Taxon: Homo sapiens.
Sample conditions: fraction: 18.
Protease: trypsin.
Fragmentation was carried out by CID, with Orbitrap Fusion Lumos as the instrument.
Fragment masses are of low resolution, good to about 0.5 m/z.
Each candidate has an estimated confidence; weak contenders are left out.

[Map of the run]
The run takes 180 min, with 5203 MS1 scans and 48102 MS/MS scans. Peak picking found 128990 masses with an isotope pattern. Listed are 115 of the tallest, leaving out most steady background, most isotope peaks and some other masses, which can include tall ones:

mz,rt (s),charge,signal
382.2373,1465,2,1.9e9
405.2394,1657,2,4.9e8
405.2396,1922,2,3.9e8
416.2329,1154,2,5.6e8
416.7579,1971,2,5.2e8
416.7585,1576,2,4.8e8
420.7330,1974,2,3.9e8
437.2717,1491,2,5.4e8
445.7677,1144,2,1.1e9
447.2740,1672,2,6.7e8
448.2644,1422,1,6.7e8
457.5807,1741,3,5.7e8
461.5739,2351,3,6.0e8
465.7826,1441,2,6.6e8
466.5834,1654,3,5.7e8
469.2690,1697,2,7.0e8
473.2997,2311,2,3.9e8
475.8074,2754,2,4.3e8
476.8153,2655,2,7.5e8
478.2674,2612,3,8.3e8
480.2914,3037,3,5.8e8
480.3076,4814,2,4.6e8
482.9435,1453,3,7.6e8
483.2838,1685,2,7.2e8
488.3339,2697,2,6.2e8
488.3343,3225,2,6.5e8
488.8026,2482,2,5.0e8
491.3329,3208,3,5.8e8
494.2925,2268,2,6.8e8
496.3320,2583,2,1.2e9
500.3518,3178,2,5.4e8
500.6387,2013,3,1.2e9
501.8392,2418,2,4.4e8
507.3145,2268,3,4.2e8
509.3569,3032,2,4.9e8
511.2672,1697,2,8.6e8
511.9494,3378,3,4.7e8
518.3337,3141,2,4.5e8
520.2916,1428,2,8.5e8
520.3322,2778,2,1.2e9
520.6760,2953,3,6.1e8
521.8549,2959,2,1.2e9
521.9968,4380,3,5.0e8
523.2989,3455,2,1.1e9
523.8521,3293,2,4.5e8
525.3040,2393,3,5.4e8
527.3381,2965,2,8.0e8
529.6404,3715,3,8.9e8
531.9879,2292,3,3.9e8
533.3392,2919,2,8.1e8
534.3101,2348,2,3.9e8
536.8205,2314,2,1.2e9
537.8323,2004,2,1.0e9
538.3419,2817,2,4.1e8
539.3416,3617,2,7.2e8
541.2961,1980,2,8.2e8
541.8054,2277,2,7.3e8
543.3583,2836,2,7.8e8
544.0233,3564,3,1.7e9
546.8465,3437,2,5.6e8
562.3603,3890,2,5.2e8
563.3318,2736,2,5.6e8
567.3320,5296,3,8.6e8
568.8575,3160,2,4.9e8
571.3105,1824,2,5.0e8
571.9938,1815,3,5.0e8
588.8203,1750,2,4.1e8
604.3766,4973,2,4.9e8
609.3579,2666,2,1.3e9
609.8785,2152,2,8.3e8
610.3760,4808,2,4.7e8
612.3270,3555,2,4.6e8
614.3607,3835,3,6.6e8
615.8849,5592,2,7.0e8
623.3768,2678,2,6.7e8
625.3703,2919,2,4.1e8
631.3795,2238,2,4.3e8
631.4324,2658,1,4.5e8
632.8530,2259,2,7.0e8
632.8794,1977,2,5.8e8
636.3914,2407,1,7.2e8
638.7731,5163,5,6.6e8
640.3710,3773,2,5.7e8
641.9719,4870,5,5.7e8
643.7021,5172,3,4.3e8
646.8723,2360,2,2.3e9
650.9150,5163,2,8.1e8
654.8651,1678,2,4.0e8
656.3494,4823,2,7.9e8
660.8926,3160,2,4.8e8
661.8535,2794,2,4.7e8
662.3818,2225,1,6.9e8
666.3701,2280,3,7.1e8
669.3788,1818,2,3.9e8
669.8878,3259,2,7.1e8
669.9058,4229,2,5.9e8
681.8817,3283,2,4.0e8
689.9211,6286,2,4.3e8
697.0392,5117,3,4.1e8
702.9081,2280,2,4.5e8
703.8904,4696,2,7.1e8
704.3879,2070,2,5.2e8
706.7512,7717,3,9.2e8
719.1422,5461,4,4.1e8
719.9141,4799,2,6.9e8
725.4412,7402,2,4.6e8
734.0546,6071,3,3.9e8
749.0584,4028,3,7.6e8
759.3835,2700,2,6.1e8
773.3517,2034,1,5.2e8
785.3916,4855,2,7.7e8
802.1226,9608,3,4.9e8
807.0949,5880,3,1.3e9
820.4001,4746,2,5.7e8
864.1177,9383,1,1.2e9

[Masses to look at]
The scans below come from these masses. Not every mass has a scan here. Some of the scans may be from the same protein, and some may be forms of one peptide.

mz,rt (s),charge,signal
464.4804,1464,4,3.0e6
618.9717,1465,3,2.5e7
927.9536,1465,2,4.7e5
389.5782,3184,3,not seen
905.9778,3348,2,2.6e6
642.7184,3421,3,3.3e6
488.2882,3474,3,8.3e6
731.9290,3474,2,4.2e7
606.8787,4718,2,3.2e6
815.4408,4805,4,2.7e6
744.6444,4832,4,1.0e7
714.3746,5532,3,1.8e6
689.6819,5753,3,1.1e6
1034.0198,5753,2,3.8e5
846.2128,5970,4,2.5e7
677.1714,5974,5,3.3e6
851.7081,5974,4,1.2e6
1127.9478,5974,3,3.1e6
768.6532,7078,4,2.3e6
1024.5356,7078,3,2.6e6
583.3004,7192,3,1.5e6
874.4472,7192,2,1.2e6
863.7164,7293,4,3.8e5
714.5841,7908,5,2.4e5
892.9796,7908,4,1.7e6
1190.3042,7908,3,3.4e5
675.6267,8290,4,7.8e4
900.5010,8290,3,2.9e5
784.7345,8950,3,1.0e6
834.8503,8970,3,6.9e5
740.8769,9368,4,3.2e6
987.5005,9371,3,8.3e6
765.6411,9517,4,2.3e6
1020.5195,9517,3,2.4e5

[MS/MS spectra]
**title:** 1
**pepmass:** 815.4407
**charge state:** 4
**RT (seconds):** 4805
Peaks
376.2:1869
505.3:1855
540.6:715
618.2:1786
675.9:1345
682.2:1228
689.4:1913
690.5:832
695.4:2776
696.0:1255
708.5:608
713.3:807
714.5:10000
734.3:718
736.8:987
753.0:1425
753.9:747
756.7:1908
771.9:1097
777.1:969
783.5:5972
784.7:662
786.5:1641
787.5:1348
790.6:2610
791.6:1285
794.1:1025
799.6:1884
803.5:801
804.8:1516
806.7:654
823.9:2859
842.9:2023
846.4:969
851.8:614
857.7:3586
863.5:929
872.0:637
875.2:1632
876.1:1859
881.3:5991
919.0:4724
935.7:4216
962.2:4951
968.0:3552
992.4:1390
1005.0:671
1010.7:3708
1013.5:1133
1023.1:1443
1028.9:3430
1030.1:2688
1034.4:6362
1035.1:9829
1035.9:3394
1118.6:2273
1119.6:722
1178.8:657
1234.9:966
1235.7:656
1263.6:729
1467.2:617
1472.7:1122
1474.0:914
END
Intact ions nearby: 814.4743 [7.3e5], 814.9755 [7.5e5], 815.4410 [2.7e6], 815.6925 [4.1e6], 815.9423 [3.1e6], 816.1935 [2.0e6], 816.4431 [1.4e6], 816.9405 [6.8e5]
Hits:
1. [+229.1629]-QQFTEEEIYK[+229.1629]DRDSQITAIEK[+229.1629], 99%
Identified fragments: 714.5 b13³⁺, 881.3 b18³⁺, 919.0 b19³⁺, 935.7 b11²⁺, 857.7 b17³⁺, 968.0 y20³⁺, 823.9 b16³⁺, 695.4 y10²⁺, 790.6 y5, 1118.6 y8, 689.4 y4, 756.7 y15³⁺, 799.6 y16³⁺, 376.2 y1, 505.3 y2, 618.2 y3, 753.0 y11²⁺, 992.4 b6, 675.9 y13³⁺ or b12³⁺, 791.6 y5 13C, 1013.5 b12²⁺ or y13²⁺, 846.4 b5-NH3, 863.5 b5, 690.5 y4 13C, 1263.6 y17²⁺, 1119.6 y8 13C, 734.3 b4, 1178.8 b15²⁺

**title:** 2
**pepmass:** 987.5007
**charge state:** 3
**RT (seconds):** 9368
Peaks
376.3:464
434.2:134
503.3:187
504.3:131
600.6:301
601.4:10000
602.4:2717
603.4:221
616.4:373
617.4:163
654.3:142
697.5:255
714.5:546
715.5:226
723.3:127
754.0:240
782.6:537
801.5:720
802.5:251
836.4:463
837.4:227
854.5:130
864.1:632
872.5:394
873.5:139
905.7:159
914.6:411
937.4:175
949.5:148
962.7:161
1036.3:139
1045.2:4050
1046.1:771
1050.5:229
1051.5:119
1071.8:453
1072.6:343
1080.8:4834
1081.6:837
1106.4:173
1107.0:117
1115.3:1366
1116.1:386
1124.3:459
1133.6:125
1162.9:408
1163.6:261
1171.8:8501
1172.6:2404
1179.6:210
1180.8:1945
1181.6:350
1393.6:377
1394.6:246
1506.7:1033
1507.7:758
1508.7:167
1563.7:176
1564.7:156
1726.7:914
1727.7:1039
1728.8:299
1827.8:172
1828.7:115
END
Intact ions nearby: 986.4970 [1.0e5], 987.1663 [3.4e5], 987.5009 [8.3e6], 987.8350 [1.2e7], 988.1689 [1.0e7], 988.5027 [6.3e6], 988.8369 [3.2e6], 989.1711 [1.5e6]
Hits:
1. [+229.1629]-GC[+57.0215]DNNFIEDVLGYTNFASIPQK[+229.1629], 99%
Identified fragments: 601.4 y3, 1171.8 b19-H2O²⁺, 1080.8 b17²⁺, 1045.2 b16²⁺, 602.4 y3 13C, 1180.8 b19²⁺, 1115.3 b18-H2O²⁺, 1727.7 b13 13C, 1506.7 b11, 1726.7 b13, 1507.7 b11 13C, 801.5 y5, 864.1 b13²⁺, 714.5 y4, 782.6 b12²⁺, 376.3 y1, 1124.3 b18²⁺, 914.6 b14²⁺, 872.5 y6, 1393.6 b10, 802.5 y5 13C, 1394.6 b10 13C, 754.0 b11²⁺, 1050.5 b7, 715.5 y4 13C, 1179.6 b8, 1563.7 b12, 937.4 b6, 1564.7 b12 13C, 873.5 y6 13C, 1133.6 y8, 1051.5 b7 13C

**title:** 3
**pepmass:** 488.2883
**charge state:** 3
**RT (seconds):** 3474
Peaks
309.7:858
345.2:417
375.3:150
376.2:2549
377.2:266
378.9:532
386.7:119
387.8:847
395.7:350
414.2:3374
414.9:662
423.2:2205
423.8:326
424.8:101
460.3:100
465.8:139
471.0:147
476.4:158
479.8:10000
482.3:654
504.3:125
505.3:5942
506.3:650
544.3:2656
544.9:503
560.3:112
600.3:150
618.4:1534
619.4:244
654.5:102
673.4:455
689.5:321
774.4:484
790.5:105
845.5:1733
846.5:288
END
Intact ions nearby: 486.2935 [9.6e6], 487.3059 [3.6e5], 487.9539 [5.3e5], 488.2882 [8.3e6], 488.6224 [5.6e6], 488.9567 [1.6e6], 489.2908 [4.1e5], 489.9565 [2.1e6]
Relative to scan 1, this peptide measures about 1795.89 Da lighter. The peaks in common include scan 1's y1, y2, y3, y4 and y5.
Hits:
1. [+229.1629]-DSQITAIEK[+229.1629], 99%
Identified fragments: 479.8 b7²⁺, 505.3 y2, 414.2 b2-H2O or b6-H2O²⁺, 544.3 b8²⁺, 376.2 y1, 423.2 b6²⁺, 845.5 b6, 618.4 y3, 309.7 y3²⁺, 387.8 b5²⁺, 482.3 precursor-H2O³⁺, 506.3 y2 13C, 378.9 b5-H2O²⁺, 774.4 b5, 673.4 b4, 395.7 y5²⁺, 689.5 y4, 846.5 b6 13C, 377.2 y1 13C, 619.4 y3 13C, 790.5 y5

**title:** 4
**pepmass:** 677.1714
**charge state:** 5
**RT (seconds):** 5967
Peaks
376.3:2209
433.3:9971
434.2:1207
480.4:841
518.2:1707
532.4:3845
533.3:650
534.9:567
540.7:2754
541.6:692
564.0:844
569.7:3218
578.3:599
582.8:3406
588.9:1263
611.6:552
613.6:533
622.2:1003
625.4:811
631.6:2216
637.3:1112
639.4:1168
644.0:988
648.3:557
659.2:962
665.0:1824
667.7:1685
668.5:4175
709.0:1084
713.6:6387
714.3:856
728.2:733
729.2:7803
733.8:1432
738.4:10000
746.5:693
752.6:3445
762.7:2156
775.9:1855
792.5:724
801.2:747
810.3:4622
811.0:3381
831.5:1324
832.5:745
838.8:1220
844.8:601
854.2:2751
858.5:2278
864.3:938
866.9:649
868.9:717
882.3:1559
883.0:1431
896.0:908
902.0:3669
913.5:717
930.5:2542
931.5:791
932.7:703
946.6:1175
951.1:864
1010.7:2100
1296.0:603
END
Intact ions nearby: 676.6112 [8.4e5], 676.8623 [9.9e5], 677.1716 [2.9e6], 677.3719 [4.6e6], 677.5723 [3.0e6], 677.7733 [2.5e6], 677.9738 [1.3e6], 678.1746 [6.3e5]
Hits:
1. [+229.1629]-K[+229.1629]YGGPPPDSVYSGQQPSVGTEIFVGK[+229.1629], 99%
Identified fragments: 433.3 y2, 729.2 b10²⁺, 810.3 y13²⁺, 532.4 y3, 854.2 b12²⁺, 376.3 y1, 1010.7 b15²⁺, 882.3 y15²⁺, 838.8 y14²⁺, 434.2 y2 13C, 946.6 b14²⁺, 792.5 y5, 533.3 y3 13C, 1296.0 b21²⁺, 578.3 b7²⁺

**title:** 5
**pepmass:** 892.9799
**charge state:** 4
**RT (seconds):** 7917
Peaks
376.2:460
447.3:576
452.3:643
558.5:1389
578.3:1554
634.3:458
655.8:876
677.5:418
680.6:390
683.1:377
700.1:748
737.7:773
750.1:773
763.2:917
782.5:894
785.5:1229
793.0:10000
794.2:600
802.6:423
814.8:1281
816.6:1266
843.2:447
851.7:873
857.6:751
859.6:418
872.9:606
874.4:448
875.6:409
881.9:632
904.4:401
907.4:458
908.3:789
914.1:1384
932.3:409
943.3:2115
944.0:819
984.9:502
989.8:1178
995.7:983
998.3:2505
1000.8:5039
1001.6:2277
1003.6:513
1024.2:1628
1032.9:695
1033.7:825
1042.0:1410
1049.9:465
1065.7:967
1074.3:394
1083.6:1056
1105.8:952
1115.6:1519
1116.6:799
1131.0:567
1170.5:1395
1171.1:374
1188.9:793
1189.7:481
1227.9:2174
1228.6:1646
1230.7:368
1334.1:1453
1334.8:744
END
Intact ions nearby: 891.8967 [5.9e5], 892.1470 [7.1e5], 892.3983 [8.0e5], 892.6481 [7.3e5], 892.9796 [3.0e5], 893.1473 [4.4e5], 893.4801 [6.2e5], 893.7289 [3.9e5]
Hits:
1. [+229.1629]-VK[+229.1629]VWGNVGTVEWADPIEDPDPEVMAK[+229.1629], 99%
Identified fragments: 1000.8 b14²⁺, 1227.9 b18²⁺, 943.3 b13²⁺, 578.3 y3, 1115.6 y8, 1334.1 b20²⁺, 1170.5 b17²⁺, 558.5 y8²⁺, 814.8 b11²⁺, 785.5 b3, 1105.8 b16²⁺, 1116.6 y8 13C, 750.1 b10²⁺, 452.3 y6²⁺, 447.3 y2, 376.2 y1, 843.2 y13²⁺, 677.5 y4, 1230.7 y9

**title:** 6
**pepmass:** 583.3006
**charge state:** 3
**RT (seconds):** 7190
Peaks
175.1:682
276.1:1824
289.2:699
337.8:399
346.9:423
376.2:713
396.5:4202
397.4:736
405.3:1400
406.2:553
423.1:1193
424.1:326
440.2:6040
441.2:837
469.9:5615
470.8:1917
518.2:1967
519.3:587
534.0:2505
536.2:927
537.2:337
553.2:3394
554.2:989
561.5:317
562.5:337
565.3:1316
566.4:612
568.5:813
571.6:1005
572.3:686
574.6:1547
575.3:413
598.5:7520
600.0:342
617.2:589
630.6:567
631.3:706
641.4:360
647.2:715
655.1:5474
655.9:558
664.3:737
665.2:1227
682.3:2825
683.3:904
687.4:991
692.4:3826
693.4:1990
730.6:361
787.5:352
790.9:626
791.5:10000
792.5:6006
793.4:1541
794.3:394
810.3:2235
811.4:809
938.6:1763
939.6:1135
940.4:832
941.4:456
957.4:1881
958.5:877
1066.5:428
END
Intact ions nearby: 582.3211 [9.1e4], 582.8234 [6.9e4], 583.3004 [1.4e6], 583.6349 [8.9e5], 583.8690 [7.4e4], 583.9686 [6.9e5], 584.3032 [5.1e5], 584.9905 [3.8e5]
Hits:
1. [+229.1629]-LYSVVFQEIC[+47.9847]NR, 90%
Identified fragments: 791.5 b5, 598.5 b8²⁺, 440.2 y3, 792.5 b5 13C, 469.9 b6²⁺, 655.1 b9²⁺, 692.4 b4, 553.2 y4, 682.3 y5, 534.0 b7²⁺, 810.3 y6, 693.4 b4 13C, 957.4 y7, 938.6 b6, 565.3 a3, 665.2 y5-NH3, 423.1 y3-NH3, 939.6 b6 13C, 554.2 y4 13C, 536.2 y4-NH3, 683.3 y5 13C, 958.5 y7 13C, 441.2 y3 13C, 811.4 y6 13C, 664.3 y5-H2O, 289.2 y2, 175.1 y1, 1066.5 b7, 730.6 b10²⁺, 787.5 b11²⁺, 537.2 y4-NH3 13C, 424.1 y3-NH3 13C

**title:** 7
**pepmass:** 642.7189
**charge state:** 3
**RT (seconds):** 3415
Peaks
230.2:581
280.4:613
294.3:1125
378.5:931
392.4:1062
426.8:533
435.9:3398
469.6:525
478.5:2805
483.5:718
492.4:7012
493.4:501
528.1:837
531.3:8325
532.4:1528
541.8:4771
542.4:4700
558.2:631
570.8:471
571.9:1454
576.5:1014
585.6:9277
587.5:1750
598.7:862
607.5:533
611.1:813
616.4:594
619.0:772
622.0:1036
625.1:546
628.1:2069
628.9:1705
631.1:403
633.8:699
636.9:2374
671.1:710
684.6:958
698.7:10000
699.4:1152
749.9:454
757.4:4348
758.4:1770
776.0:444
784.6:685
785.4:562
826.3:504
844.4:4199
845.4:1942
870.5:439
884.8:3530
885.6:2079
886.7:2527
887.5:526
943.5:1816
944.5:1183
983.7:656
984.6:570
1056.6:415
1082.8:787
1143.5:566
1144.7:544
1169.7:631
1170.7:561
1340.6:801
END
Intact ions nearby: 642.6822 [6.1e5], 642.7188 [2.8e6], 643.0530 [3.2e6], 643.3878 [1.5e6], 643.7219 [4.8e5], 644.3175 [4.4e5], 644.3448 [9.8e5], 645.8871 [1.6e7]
Hits:
1. [+229.1629]-K[+229.1629]PVSIVSPEPGTTR, 99%
Identified fragments: 698.7 b9²⁺, 585.6 b7²⁺, 531.3 y5, 492.4 b5²⁺, 541.8 b6²⁺, 757.4 y7, 844.4 y8, 435.9 b4²⁺, 636.9 precursor-H2O³⁺, 845.4 y8 13C, 943.5 y9, 758.4 y7 13C, 587.5 b1, 532.4 y5 13C, 944.5 y9 13C, 294.3 b1²⁺, 392.4 b3²⁺, 622.0 y12²⁺, 576.5 b7-H2O²⁺, 1082.8 b6, 633.8 b8²⁺, 983.7 b5, 1169.7 b7, 1143.5 y11, 1170.7 b7 13C, 870.5 b4, 1056.6 y10

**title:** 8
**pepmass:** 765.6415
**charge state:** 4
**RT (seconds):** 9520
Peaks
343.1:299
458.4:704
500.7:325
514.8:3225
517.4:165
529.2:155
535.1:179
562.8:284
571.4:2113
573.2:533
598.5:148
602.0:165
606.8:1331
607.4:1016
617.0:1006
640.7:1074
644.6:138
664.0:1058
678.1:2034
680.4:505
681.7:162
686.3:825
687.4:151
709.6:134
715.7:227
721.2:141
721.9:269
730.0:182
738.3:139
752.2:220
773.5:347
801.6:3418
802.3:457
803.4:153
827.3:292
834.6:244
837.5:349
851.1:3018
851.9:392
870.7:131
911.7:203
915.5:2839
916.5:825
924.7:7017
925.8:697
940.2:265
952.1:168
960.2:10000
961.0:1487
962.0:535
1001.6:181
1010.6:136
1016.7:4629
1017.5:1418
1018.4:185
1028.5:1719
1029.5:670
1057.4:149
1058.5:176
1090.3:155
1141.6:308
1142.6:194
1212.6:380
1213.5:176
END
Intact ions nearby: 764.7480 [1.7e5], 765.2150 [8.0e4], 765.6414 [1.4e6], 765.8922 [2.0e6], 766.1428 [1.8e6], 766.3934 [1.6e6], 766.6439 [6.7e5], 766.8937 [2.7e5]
Hits:
1. [+229.1629]-DEVLDNLLAFVC[+57.0215]DIRPEIHENYR, 99%
Identified fragments: 960.2 y15²⁺ or y7, 924.7 y14²⁺, 1016.7 y16²⁺, 801.6 y12²⁺ or b5, 514.8 b7²⁺, 851.1 y13²⁺, 915.5 b6, 571.4 b8²⁺, 678.1 y16³⁺, 1028.5 b7, 606.8 b9²⁺, 640.7 y15³⁺, 664.0 y10²⁺, 607.4 y9²⁺, 617.0 y14³⁺, 916.5 b6 13C, 686.3 b4, 1029.5 b7 13C, 573.2 b3, 1212.6 b9, 1141.6 b8, 1142.6 b8 13C, 687.4 b4 13C

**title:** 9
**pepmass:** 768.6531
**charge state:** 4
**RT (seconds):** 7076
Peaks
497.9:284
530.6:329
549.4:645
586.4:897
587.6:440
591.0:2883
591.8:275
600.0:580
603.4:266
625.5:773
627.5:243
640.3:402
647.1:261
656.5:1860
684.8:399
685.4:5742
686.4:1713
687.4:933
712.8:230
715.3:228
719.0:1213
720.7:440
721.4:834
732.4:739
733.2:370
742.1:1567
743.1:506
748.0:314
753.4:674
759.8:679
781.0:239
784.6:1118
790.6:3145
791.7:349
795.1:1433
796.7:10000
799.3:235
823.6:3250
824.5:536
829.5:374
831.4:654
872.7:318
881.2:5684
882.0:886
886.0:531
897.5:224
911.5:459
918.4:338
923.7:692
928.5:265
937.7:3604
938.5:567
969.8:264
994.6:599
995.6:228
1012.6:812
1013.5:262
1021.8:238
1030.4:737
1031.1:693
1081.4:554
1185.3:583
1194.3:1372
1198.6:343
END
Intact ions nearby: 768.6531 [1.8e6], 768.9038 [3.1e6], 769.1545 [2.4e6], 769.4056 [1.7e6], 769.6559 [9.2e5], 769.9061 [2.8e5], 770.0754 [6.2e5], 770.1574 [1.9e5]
Hits:
1. [+229.1629]-ADGIVPETWIDGPK[+229.1629]DTSVEDALER, 99%
Identified fragments: 796.7 y19³⁺, 685.4 b5, 881.2 y14²⁺, 937.7 y15²⁺, 823.6 y13²⁺, 790.6 b13²⁺ or y19-H2O³⁺, 656.5 b10²⁺, 686.4 b5 13C, 795.1 y12²⁺, 1194.3 y19²⁺, 586.4 b4, 721.4 y17³⁺, 1012.6 b8, 732.4 y6, 831.4 y7, 994.6 b8-H2O, 911.5 b7, 733.2 y6 13C, 1198.6 b9, 918.4 y8, 603.4 y5, 969.8 b14²⁺, 1013.5 b8 13C, 995.6 b8-H2O 13C

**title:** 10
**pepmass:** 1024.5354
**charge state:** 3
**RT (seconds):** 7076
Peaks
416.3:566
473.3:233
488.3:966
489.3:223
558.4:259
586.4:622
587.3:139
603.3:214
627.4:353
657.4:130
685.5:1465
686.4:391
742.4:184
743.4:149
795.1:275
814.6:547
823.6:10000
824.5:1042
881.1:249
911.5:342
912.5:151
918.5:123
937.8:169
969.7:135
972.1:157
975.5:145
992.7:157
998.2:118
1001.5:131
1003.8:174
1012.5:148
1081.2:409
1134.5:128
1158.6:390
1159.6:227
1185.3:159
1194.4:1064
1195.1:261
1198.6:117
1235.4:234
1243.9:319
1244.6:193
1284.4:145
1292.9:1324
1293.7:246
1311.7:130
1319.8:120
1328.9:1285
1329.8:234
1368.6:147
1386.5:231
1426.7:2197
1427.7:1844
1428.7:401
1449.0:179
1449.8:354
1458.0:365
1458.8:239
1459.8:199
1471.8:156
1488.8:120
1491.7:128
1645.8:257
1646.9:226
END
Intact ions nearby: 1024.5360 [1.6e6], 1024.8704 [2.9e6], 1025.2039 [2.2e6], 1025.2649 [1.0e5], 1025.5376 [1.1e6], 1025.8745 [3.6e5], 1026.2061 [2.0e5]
The same neutral mass as scan 9, in a different charge state and at about the same time. The peaks in common include scan 9's b4, b5, b7, y5, y12²⁺, y13²⁺, y14²⁺ and y19²⁺.
Hits:
1. [+229.1629]-ADGIVPETWIDGPK[+229.1629]DTSVEDALER, 99%
Identified fragments: 823.6 y13²⁺, 1426.7 b11, 1427.7 b11 13C, 685.5 b5, 1292.9 b20²⁺, 1328.9 y22²⁺, 1194.4 y19²⁺, 488.3 y4, 586.4 b4, 416.3 b2, 1081.2 y17²⁺, 686.4 b5 13C, 911.5 b7, 1243.9 y20²⁺, 795.1 y12²⁺, 558.4 a4, 1645.8 y13, 881.1 y14²⁺, 473.3 b3, 1386.5 y23²⁺, 1646.9 y13 13C, 489.3 y4 13C, 603.3 y5, 912.5 b7 13C, 587.3 b4 13C

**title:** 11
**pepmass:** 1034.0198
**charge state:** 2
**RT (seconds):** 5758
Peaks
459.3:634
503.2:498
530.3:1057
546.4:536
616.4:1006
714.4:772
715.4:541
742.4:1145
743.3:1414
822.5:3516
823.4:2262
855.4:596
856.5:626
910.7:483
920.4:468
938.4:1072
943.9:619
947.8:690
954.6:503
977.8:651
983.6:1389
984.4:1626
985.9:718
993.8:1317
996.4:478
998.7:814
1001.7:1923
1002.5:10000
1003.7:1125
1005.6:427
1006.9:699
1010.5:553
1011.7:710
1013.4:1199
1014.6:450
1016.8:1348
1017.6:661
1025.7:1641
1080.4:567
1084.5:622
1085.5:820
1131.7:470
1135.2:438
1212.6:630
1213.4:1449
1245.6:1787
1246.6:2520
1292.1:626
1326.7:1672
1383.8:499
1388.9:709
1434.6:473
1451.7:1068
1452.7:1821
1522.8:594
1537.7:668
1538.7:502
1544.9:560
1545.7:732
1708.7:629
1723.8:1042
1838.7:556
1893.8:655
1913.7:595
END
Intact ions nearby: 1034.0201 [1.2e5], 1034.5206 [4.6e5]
Hits:
1. [+229.1629]-DSGGPVLQFDYEAVANR, 90%
Identified fragments: 822.5 y7, 823.4 y7 13C, 1245.6 b10, 983.6 b8, 742.4 b6, 530.3 y5, 714.4 a6, 1537.7 b12, 459.3 y4, 1212.6 y10, 1084.5 y9, 855.4 b7, 546.4 b4, 1538.7 b12 13C, 920.4 y8-NH3

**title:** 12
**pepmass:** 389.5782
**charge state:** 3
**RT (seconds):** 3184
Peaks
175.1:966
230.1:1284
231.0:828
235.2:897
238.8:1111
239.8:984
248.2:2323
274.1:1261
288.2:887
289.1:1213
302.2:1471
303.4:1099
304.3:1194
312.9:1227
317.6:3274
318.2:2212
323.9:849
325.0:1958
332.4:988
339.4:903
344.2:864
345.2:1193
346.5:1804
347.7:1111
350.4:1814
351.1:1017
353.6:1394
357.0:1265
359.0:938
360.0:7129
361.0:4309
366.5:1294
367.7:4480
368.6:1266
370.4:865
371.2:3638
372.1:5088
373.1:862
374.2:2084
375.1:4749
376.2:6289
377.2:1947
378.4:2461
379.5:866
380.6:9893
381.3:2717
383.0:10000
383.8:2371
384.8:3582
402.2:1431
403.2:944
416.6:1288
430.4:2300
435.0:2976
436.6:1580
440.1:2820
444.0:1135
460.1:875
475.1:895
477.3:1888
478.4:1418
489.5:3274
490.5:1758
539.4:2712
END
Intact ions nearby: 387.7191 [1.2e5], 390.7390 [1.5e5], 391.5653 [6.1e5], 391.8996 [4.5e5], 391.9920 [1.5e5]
Hits:
1. [+229.1629]-LSLAQHLR, 50%
Identified fragments: 372.1 b5²⁺, 312.9 y5²⁺, 175.1 y1, 288.2 y2

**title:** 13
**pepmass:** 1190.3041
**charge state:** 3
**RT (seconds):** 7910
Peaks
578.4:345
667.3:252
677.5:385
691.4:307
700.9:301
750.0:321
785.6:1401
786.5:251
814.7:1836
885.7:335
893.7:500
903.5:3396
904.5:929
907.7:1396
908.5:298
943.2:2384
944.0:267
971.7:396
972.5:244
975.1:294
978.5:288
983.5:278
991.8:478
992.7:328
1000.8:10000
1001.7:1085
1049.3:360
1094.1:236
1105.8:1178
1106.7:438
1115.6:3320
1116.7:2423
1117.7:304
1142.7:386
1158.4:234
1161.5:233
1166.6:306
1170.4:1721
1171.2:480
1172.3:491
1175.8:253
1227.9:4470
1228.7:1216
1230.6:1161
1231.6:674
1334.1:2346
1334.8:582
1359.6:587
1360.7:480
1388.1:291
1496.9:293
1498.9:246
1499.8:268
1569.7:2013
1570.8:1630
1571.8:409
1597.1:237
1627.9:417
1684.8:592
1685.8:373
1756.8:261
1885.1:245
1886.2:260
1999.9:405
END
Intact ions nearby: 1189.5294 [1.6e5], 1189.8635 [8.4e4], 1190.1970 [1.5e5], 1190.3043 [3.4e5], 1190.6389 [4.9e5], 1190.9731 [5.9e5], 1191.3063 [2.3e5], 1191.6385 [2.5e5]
The same neutral mass as scan 5, at another charge and at about the same time. Shared peaks include scan 5's b16²⁺, b17²⁺, b18²⁺, b20²⁺, y3, y4, y8 and y9.
Hits:
1. [+229.1629]-VK[+229.1629]VWGNVGTVEWADPIEDPDPEVMAK[+229.1629], 99%
Identified fragments: 1000.8 b14²⁺, 1227.9 b18²⁺, 903.5 y6, 1115.6 y8, 1116.7 y8 13C, 943.2 b13²⁺, 1334.1 b20²⁺, 1569.7 y12, 814.7 b11²⁺, 1170.4 b17²⁺, 1570.8 y12 13C, 785.6 b3, 907.7 b12²⁺, 1105.8 b16²⁺, 1230.6 y9, 904.5 y6 13C, 1231.6 y9 13C, 1684.8 y13, 1359.6 y10, 1360.7 y10 13C, 1627.9 b11, 1142.7 b6, 677.5 y4, 1685.8 y13 13C, 1049.3 b15²⁺, 578.4 y3, 750.0 b10²⁺, 1499.8 b10 13C, 1886.2 b13 13C, 786.5 b3 13C, 1498.9 b10, 1885.1 b13

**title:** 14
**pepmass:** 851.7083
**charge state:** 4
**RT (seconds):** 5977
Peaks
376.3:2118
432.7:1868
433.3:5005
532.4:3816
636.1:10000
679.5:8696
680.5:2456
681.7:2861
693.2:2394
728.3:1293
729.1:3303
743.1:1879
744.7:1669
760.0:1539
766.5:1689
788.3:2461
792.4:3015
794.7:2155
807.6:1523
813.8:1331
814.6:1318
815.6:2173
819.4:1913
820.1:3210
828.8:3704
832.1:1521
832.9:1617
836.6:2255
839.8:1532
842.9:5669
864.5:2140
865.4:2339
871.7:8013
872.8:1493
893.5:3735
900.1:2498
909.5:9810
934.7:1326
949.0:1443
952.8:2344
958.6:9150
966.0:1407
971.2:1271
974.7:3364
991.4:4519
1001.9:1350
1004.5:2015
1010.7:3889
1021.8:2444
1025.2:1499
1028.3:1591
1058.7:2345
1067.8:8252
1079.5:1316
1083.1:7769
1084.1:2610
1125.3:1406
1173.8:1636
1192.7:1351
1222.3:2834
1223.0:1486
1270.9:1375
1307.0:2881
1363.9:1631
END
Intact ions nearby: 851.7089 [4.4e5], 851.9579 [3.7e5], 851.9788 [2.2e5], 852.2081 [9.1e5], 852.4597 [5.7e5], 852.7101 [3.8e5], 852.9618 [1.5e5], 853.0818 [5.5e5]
Hits: no reliable match

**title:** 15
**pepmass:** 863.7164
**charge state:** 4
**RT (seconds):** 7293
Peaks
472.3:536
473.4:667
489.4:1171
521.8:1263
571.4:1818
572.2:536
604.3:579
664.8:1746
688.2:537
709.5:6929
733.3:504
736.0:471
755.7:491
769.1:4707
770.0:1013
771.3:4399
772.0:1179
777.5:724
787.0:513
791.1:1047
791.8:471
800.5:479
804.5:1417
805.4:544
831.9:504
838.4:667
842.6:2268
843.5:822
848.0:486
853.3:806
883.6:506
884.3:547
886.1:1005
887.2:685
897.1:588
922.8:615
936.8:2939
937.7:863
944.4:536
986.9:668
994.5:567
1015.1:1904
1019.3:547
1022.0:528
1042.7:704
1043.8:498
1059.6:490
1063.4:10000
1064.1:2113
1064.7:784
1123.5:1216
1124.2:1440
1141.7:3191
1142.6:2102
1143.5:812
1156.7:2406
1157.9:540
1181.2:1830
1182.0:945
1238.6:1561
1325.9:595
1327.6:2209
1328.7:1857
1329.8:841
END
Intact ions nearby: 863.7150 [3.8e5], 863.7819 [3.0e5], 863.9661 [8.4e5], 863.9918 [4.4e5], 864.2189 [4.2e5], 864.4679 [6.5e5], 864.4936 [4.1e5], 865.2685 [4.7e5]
Hits:
1. [+229.1629]-TLGTPDEVVWPGVTSM[+15.9949]PDYK[+229.1629]PSFPK[+229.1629], 90%
Identified fragments: 1063.4 y15²⁺, 709.5 y15³⁺, 769.1 y9²⁺, 771.3 y16³⁺, 1141.7 b9, 936.8 y12²⁺, 842.6 y10²⁺, 1327.6 b10, 1142.6 b9 13C, 1328.7 b10 13C, 571.4 b9²⁺, 804.5 y5, 1123.5 b9-H2O, 791.1 b13²⁺, 886.1 y11²⁺, 1064.7 b18²⁺, 805.4 y5 13C

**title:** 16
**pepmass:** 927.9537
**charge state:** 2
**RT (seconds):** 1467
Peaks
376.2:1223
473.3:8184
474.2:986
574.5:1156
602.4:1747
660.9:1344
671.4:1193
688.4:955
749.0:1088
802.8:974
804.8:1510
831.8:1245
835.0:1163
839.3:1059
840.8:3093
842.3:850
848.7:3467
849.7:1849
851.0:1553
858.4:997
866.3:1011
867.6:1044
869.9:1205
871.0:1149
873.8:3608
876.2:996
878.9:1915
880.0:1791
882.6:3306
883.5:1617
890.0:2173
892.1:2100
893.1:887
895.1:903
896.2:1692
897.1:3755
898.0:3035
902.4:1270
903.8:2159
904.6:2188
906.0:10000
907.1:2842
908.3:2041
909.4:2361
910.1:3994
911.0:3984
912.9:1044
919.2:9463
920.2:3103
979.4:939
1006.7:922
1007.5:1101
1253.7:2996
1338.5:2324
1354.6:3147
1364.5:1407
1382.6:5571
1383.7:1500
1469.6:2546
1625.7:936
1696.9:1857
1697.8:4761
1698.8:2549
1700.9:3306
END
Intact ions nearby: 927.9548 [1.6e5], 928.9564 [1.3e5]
Hits:
1. [+229.1629]-RSEC[+57.0215]NMC[+57.0215]NTPK[+229.1629], 99%
Identified fragments: 919.2 precursor-H2O²⁺, 473.3 y2 or b2, 1382.6 y9, 848.7 y5, 1253.7 y8, 1469.6 y10, 849.7 y5 13C, 602.4 b3, 1383.7 y9 13C, 1364.5 b9-H2O or y9-H2O, 376.2 y1, 671.4 y4-NH3, 574.5 y3, 1007.5 b6, 858.4 b5-H2O, 688.4 y4, 979.4 y6

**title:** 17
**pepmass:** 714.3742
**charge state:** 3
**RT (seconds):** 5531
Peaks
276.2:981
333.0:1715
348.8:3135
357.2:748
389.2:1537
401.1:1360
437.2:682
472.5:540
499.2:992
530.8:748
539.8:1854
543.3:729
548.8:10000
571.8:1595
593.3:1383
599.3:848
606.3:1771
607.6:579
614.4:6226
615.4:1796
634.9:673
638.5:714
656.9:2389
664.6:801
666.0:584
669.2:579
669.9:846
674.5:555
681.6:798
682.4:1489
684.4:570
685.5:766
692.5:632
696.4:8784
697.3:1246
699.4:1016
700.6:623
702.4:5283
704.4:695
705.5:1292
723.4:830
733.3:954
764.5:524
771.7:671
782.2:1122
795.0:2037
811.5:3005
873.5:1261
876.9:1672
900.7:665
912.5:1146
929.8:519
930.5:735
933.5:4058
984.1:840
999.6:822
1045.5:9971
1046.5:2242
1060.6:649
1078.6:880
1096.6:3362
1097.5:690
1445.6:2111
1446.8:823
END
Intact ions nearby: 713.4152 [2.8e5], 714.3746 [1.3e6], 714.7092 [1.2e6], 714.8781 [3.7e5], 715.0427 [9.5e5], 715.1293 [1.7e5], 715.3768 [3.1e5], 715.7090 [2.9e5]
Hits:
1. [+229.1629]-ELAAVC[+57.0215]GDPSTDPPLLTR, 99%
Identified fragments: 548.8 y10²⁺, 1045.5 b8, 696.4 y6, 614.4 b4, 933.5 b16²⁺, 1096.6 y10, 348.8 y6²⁺, 811.5 y7, 656.9 b11-H2O²⁺, 1046.5 b8 13C, 1445.6 b12, 539.8 y10-H2O²⁺, 606.3 y11²⁺ or b10-H2O²⁺, 876.9 b15²⁺, 571.8 b9²⁺, 389.2 y3, 873.5 b6, 697.3 y6 13C, 912.5 y8, 276.2 y2, 1078.6 y10-H2O, 599.3 y5, 984.1 b17²⁺, 723.4 b12²⁺, 1446.8 b12 13C, 999.6 y9, 685.5 a5, 357.2 b5²⁺, 930.5 b7, 543.3 b3, 1097.5 y10 13C, 634.9 y12²⁺, 771.7 b13²⁺, 666.0 b11²⁺, 472.5 b2, 764.5 y14²⁺

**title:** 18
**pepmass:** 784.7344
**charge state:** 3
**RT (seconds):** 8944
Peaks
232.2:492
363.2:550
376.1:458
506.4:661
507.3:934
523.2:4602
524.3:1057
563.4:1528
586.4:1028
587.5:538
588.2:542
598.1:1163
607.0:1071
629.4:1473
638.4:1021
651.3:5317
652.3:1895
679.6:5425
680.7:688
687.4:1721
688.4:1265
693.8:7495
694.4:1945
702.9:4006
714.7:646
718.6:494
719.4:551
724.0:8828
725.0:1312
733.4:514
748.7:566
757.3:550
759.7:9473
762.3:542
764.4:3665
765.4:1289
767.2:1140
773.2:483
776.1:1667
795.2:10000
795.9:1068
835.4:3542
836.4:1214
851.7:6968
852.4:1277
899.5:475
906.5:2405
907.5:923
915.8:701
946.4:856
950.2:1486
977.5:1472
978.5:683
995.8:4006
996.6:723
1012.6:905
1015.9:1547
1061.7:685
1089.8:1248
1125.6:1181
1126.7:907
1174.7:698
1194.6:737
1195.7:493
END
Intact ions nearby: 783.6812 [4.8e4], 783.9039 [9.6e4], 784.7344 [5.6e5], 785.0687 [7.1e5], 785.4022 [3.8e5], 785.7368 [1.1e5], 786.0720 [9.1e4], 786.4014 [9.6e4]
Hits:
1. [+229.1629]-DAGLTPDLLSYAAALQC[+57.0215]MGR, 99%
Identified fragments: 795.2 b14²⁺, 759.7 b13²⁺, 724.0 b12²⁺, 851.7 b15²⁺, 679.6 b11-H2O²⁺, 651.3 y5, 523.2 y4, 995.8 b17²⁺, 764.4 y6, 835.4 y7, 906.5 y8, 652.3 y5 13C, 687.4 b5, 776.1 y14-H2O²⁺, 563.4 b9²⁺, 977.5 y9, 765.4 y6 13C, 1089.8 b19²⁺, 836.4 y7 13C, 1125.6 b9, 598.1 b10-H2O²⁺, 607.0 b10²⁺, 524.3 y4 13C, 586.4 b4, 907.5 y8 13C, 1126.7 b9 13C, 1012.6 b8, 1194.6 b10-H2O, 915.8 b16²⁺, 978.5 y9 13C, 363.2 y3, 1195.7 b10-H2O 13C, 232.2 y2, 899.5 b7

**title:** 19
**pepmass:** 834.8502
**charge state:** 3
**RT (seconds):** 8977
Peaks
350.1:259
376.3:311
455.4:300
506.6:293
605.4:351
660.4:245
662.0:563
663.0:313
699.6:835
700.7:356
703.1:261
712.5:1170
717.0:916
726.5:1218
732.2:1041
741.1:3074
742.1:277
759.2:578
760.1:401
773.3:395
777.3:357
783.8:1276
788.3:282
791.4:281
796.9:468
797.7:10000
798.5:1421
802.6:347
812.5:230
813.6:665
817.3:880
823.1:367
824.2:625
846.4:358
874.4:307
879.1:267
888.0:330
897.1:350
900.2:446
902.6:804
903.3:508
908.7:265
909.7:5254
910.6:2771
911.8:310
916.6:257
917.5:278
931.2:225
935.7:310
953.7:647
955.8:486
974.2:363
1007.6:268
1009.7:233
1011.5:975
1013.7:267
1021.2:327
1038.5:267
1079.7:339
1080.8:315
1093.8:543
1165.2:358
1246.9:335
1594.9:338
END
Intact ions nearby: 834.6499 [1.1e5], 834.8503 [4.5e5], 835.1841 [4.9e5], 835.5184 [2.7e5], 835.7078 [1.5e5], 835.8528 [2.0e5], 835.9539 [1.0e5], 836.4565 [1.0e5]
Hits:
1. [+229.1629]-K[+229.1629]FMDASALTGIPLPLIK[+229.1629], 99%
Identified fragments: 797.7 b11²⁺, 909.7 y6, 741.1 b10²⁺, 910.6 y6 13C, 726.5 y12²⁺, 712.5 b9²⁺, 732.2 b10-H2O²⁺, 699.6 y4, 902.6 b13²⁺, 662.0 b8²⁺, 700.7 y4 13C, 605.4 b7²⁺, 1079.7 y8, 376.3 y1, 455.4 y6²⁺, 1007.6 b15²⁺, 812.5 y5

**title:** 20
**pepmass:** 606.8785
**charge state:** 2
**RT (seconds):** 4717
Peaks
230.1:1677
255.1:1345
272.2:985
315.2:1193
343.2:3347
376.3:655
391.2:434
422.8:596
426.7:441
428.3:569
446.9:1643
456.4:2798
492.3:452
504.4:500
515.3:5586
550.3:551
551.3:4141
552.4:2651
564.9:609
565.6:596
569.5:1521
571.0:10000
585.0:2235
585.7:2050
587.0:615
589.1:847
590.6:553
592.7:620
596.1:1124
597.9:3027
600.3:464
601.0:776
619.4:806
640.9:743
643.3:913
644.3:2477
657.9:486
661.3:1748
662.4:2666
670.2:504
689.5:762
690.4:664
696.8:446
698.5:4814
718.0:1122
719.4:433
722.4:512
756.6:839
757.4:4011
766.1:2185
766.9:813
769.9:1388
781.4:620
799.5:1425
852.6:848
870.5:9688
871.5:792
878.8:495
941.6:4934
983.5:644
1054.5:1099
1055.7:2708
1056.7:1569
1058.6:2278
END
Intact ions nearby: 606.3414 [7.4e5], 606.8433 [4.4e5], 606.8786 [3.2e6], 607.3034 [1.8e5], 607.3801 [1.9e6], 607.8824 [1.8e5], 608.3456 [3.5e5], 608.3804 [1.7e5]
Hits:
1. [+229.1629]-LLLETAAPR, 99%
Identified fragments: 870.5 y8, 515.3 y5, 941.6 b7, 698.5 b4, 757.4 y7, 343.2 y3 or b1, 597.9 precursor-H2O²⁺, 456.4 b2, 644.3 y6, 569.5 b3, 799.5 b5, 255.1 y2-NH3, 315.2 a1, 272.2 y2, 852.6 b6-H2O, 871.5 y8 13C, 781.4 b5-H2O, 428.3 a2

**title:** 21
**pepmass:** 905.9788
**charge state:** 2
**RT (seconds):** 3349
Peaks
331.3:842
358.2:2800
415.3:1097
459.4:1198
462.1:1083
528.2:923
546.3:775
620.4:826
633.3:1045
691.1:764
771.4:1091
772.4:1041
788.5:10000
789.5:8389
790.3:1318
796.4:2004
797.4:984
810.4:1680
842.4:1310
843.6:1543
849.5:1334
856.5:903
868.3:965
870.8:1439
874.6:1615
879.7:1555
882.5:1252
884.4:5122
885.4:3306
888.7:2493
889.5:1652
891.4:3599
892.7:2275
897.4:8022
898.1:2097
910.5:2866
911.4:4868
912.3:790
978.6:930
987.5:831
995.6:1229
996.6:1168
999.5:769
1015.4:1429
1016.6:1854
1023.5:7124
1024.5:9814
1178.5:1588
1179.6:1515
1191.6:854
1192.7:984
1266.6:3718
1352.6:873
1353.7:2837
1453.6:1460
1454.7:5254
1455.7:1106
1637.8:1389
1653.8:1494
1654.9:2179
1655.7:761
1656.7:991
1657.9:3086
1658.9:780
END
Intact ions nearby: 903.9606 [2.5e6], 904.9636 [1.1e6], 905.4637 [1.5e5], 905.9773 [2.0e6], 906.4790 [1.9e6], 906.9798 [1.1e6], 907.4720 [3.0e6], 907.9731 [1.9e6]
Hits:
1. [+229.1629]-QTSSYNIPASASISR, 99%
Identified fragments: 788.5 y8, 897.4 precursor-H2O²⁺, 1023.5 b7, 884.4 y9-NH3, 885.4 y9-NH3 13C, 910.5 b6, 358.2 b1, 796.4 b5, 1178.5 y11, 1453.6 y14, 882.5 a6, 995.6 a7, 459.4 b2, 771.4 y8-NH3, 462.1 y4, 633.3 b4, 797.4 b5 13C, 528.2 b3-H2O, 1352.6 y13, 1191.6 b9, 620.4 y6, 546.3 b3

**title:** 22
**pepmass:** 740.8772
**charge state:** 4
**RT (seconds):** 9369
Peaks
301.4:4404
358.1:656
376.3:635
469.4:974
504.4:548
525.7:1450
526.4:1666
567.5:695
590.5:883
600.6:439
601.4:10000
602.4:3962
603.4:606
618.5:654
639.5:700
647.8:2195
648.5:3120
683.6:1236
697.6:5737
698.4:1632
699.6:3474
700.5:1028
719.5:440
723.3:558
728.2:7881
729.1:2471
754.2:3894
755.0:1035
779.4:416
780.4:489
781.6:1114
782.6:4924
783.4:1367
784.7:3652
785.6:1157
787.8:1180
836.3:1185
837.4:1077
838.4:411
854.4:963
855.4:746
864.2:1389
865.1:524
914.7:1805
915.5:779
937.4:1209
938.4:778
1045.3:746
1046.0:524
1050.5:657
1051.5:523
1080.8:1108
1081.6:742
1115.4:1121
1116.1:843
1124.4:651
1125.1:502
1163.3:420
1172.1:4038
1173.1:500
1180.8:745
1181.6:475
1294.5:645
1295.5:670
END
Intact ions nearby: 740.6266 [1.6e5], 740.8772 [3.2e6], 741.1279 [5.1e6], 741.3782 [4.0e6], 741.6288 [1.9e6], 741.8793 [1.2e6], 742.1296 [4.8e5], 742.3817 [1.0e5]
Same neutral mass as scan 2, at another charge and at about the same time. Recurring here: that scan's b11²⁺, b12²⁺, b13²⁺, b14²⁺, b17²⁺, b19²⁺, y1 and y3.
Hits:
1. [+229.1629]-GC[+57.0215]DNNFIEDVLGYTNFASIPQK[+229.1629], 99%
Identified fragments: 601.4 y3, 728.2 y11²⁺, 782.6 b12²⁺, 301.4 y3²⁺, 602.4 y3 13C, 754.2 b11²⁺, 784.7 y12²⁺, 699.6 y10²⁺, 647.8 b9²⁺, 914.7 b14²⁺, 864.2 b13²⁺, 937.4 b6, 1080.8 b17²⁺, 469.4 b6²⁺, 854.4 y6-H2O, 590.5 b8²⁺, 938.4 b6 13C, 1180.8 b19²⁺, 567.5 y8²⁺, 1050.5 b7, 1294.5 b9, 376.3 y1, 504.4 y2, 1051.5 b7 13C

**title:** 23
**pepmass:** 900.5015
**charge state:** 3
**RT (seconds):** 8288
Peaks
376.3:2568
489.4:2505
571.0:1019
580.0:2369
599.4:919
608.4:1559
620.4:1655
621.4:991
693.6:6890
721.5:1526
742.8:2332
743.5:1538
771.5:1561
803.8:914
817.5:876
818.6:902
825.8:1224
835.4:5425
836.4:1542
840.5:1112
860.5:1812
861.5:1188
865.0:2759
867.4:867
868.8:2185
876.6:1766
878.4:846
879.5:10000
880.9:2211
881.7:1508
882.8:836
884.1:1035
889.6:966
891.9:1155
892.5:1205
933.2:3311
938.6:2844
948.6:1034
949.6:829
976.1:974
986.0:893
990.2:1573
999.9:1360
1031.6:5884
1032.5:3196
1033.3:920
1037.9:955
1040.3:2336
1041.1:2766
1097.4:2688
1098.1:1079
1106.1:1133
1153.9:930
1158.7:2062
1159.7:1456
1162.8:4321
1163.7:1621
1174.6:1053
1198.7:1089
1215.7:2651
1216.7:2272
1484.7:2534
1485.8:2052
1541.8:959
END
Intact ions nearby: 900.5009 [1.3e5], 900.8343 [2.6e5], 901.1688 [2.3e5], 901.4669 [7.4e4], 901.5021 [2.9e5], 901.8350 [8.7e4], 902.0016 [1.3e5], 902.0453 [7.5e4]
Hits:
1. [+229.1629]-M[+15.9949]LGEALGNPQEVGPLLNTMIK[+229.1629], 99%
Identified fragments: 693.6 b11²⁺, 1031.6 b8 or b18-H2O²⁺, 835.4 y5, 1162.8 b20²⁺, 933.2 b16²⁺, 1215.7 y9, 376.3 y1, 1484.7 b12, 489.4 y2, 580.0 y8²⁺, 742.8 b12²⁺, 1216.7 y9 13C, 1158.7 y8, 1485.8 b12 13C, 860.5 b6, 876.6 b15²⁺, 620.4 y3, 990.2 b17²⁺, 771.5 b13²⁺, 608.4 y9²⁺, 836.4 y5 13C, 721.5 y4, 1159.7 y8 13C, 861.5 b6 13C, 891.9 y14²⁺, 1106.1 b19²⁺ or y19²⁺, 1198.7 y9-NH3, 948.6 y6, 1541.8 b13, 817.5 y5-H2O, 867.4 b15-H2O²⁺

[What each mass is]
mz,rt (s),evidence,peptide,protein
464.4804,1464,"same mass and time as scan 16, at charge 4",[+229.1629]-RSEC[+57.0215]NMC[+57.0215]NTPK[+229.1629],ZRANB2
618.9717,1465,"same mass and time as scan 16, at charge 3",[+229.1629]-RSEC[+57.0215]NMC[+57.0215]NTPK[+229.1629],ZRANB2
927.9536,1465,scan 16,[+229.1629]-RSEC[+57.0215]NMC[+57.0215]NTPK[+229.1629],ZRANB2
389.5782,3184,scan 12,[+229.1629]-LSLAQHLR (only a guess),"POLRMT, if the peptide is right"
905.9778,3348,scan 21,[+229.1629]-QTSSYNIPASASISR,PLXNA2
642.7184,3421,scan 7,[+229.1629]-K[+229.1629]PVSIVSPEPGTTR,GTPBP3
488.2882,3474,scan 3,[+229.1629]-DSQITAIEK[+229.1629],PAF1
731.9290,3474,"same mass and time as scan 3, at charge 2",[+229.1629]-DSQITAIEK[+229.1629],PAF1
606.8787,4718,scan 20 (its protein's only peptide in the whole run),[+229.1629]-LLLETAAPR,AXIN1 (rests on one peptide)
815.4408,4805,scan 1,[+229.1629]-QQFTEEEIYK[+229.1629]DRDSQITAIEK[+229.1629],PAF1
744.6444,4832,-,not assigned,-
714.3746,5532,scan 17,[+229.1629]-ELAAVC[+57.0215]GDPSTDPPLLTR,GTPBP3
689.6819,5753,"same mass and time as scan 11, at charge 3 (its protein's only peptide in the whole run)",[+229.1629]-DSGGPVLQFDYEAVANR,RRP1 (rests on one peptide)
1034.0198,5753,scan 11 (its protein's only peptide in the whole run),[+229.1629]-DSGGPVLQFDYEAVANR,RRP1 (rests on one peptide)
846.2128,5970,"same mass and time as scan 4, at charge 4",[+229.1629]-K[+229.1629]YGGPPPDSVYSGQQPSVGTEIFVGK[+229.1629],SYNCRIP
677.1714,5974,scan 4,[+229.1629]-K[+229.1629]YGGPPPDSVYSGQQPSVGTEIFVGK[+229.1629],SYNCRIP
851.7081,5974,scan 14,not assigned,-
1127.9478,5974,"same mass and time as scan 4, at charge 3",[+229.1629]-K[+229.1629]YGGPPPDSVYSGQQPSVGTEIFVGK[+229.1629],SYNCRIP
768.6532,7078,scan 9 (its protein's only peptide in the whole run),[+229.1629]-ADGIVPETWIDGPK[+229.1629]DTSVEDALER,MRPL24 (rests on one peptide)
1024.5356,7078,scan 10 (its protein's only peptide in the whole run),[+229.1629]-ADGIVPETWIDGPK[+229.1629]DTSVEDALER,MRPL24 (rests on one peptide)
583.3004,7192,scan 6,[+229.1629]-LYSVVFQEIC[+47.9847]NR,PUDP
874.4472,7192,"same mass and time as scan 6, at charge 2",[+229.1629]-LYSVVFQEIC[+47.9847]NR,PUDP
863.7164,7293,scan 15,[+229.1629]-TLGTPDEVVWPGVTSM[+15.9949]PDYK[+229.1629]PSFPK[+229.1629],CDK2
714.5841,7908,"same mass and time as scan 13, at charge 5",[+229.1629]-VK[+229.1629]VWGNVGTVEWADPIEDPDPEVMAK[+229.1629],SYNCRIP
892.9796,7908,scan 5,[+229.1629]-VK[+229.1629]VWGNVGTVEWADPIEDPDPEVMAK[+229.1629],SYNCRIP
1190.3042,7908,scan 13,[+229.1629]-VK[+229.1629]VWGNVGTVEWADPIEDPDPEVMAK[+229.1629],SYNCRIP
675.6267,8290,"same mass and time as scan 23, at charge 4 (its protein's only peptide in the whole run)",[+229.1629]-M[+15.9949]LGEALGNPQEVGPLLNTMIK[+229.1629],HIF1AN (rests on one peptide)
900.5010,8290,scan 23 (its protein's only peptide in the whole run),[+229.1629]-M[+15.9949]LGEALGNPQEVGPLLNTMIK[+229.1629],HIF1AN (rests on one peptide)
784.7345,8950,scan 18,[+229.1629]-DAGLTPDLLSYAAALQC[+57.0215]MGR,POLRMT
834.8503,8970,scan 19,[+229.1629]-K[+229.1629]FMDASALTGIPLPLIK[+229.1629],CDK2
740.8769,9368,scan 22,[+229.1629]-GC[+57.0215]DNNFIEDVLGYTNFASIPQK[+229.1629],SEC24B
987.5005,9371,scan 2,[+229.1629]-GC[+57.0215]DNNFIEDVLGYTNFASIPQK[+229.1629],SEC24B
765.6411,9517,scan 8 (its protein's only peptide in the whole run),[+229.1629]-DEVLDNLLAFVC[+57.0215]DIRPEIHENYR,ATP6V1G1 (rests on one peptide)
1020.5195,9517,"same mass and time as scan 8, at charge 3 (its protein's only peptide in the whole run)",[+229.1629]-DEVLDNLLAFVC[+57.0215]DIRPEIHENYR,ATP6V1G1 (rests on one peptide)

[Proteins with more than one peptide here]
- Scans 1 and 3: 2 peptides of RNA polymerase II-associated factor 1 homolog (PAF1, Q8N7H5). These scans cover residues 161-181 of its 531 residues.
- Scans 4, 5 and 13: 2 peptides of Heterogeneous nuclear ribonucleoprotein Q (SYNCRIP, O60506). These scans cover residues 143-168 and 311-336 of its 623 residues.
- Scans 7 and 17: 2 peptides of 5-taurinomethyluridine-[tRNA] synthase subunit GTPB3, mitochondrial (GTPBP3, Q969Y2). These scans cover residues 272-285 and 414-431 of its 492 residues.
- Scans 15 and 19: 2 peptides of Cyclin-dependent kinase 2 (CDK2, P24941). These scans cover residues 89-105 and 218-242 of its 298 residues.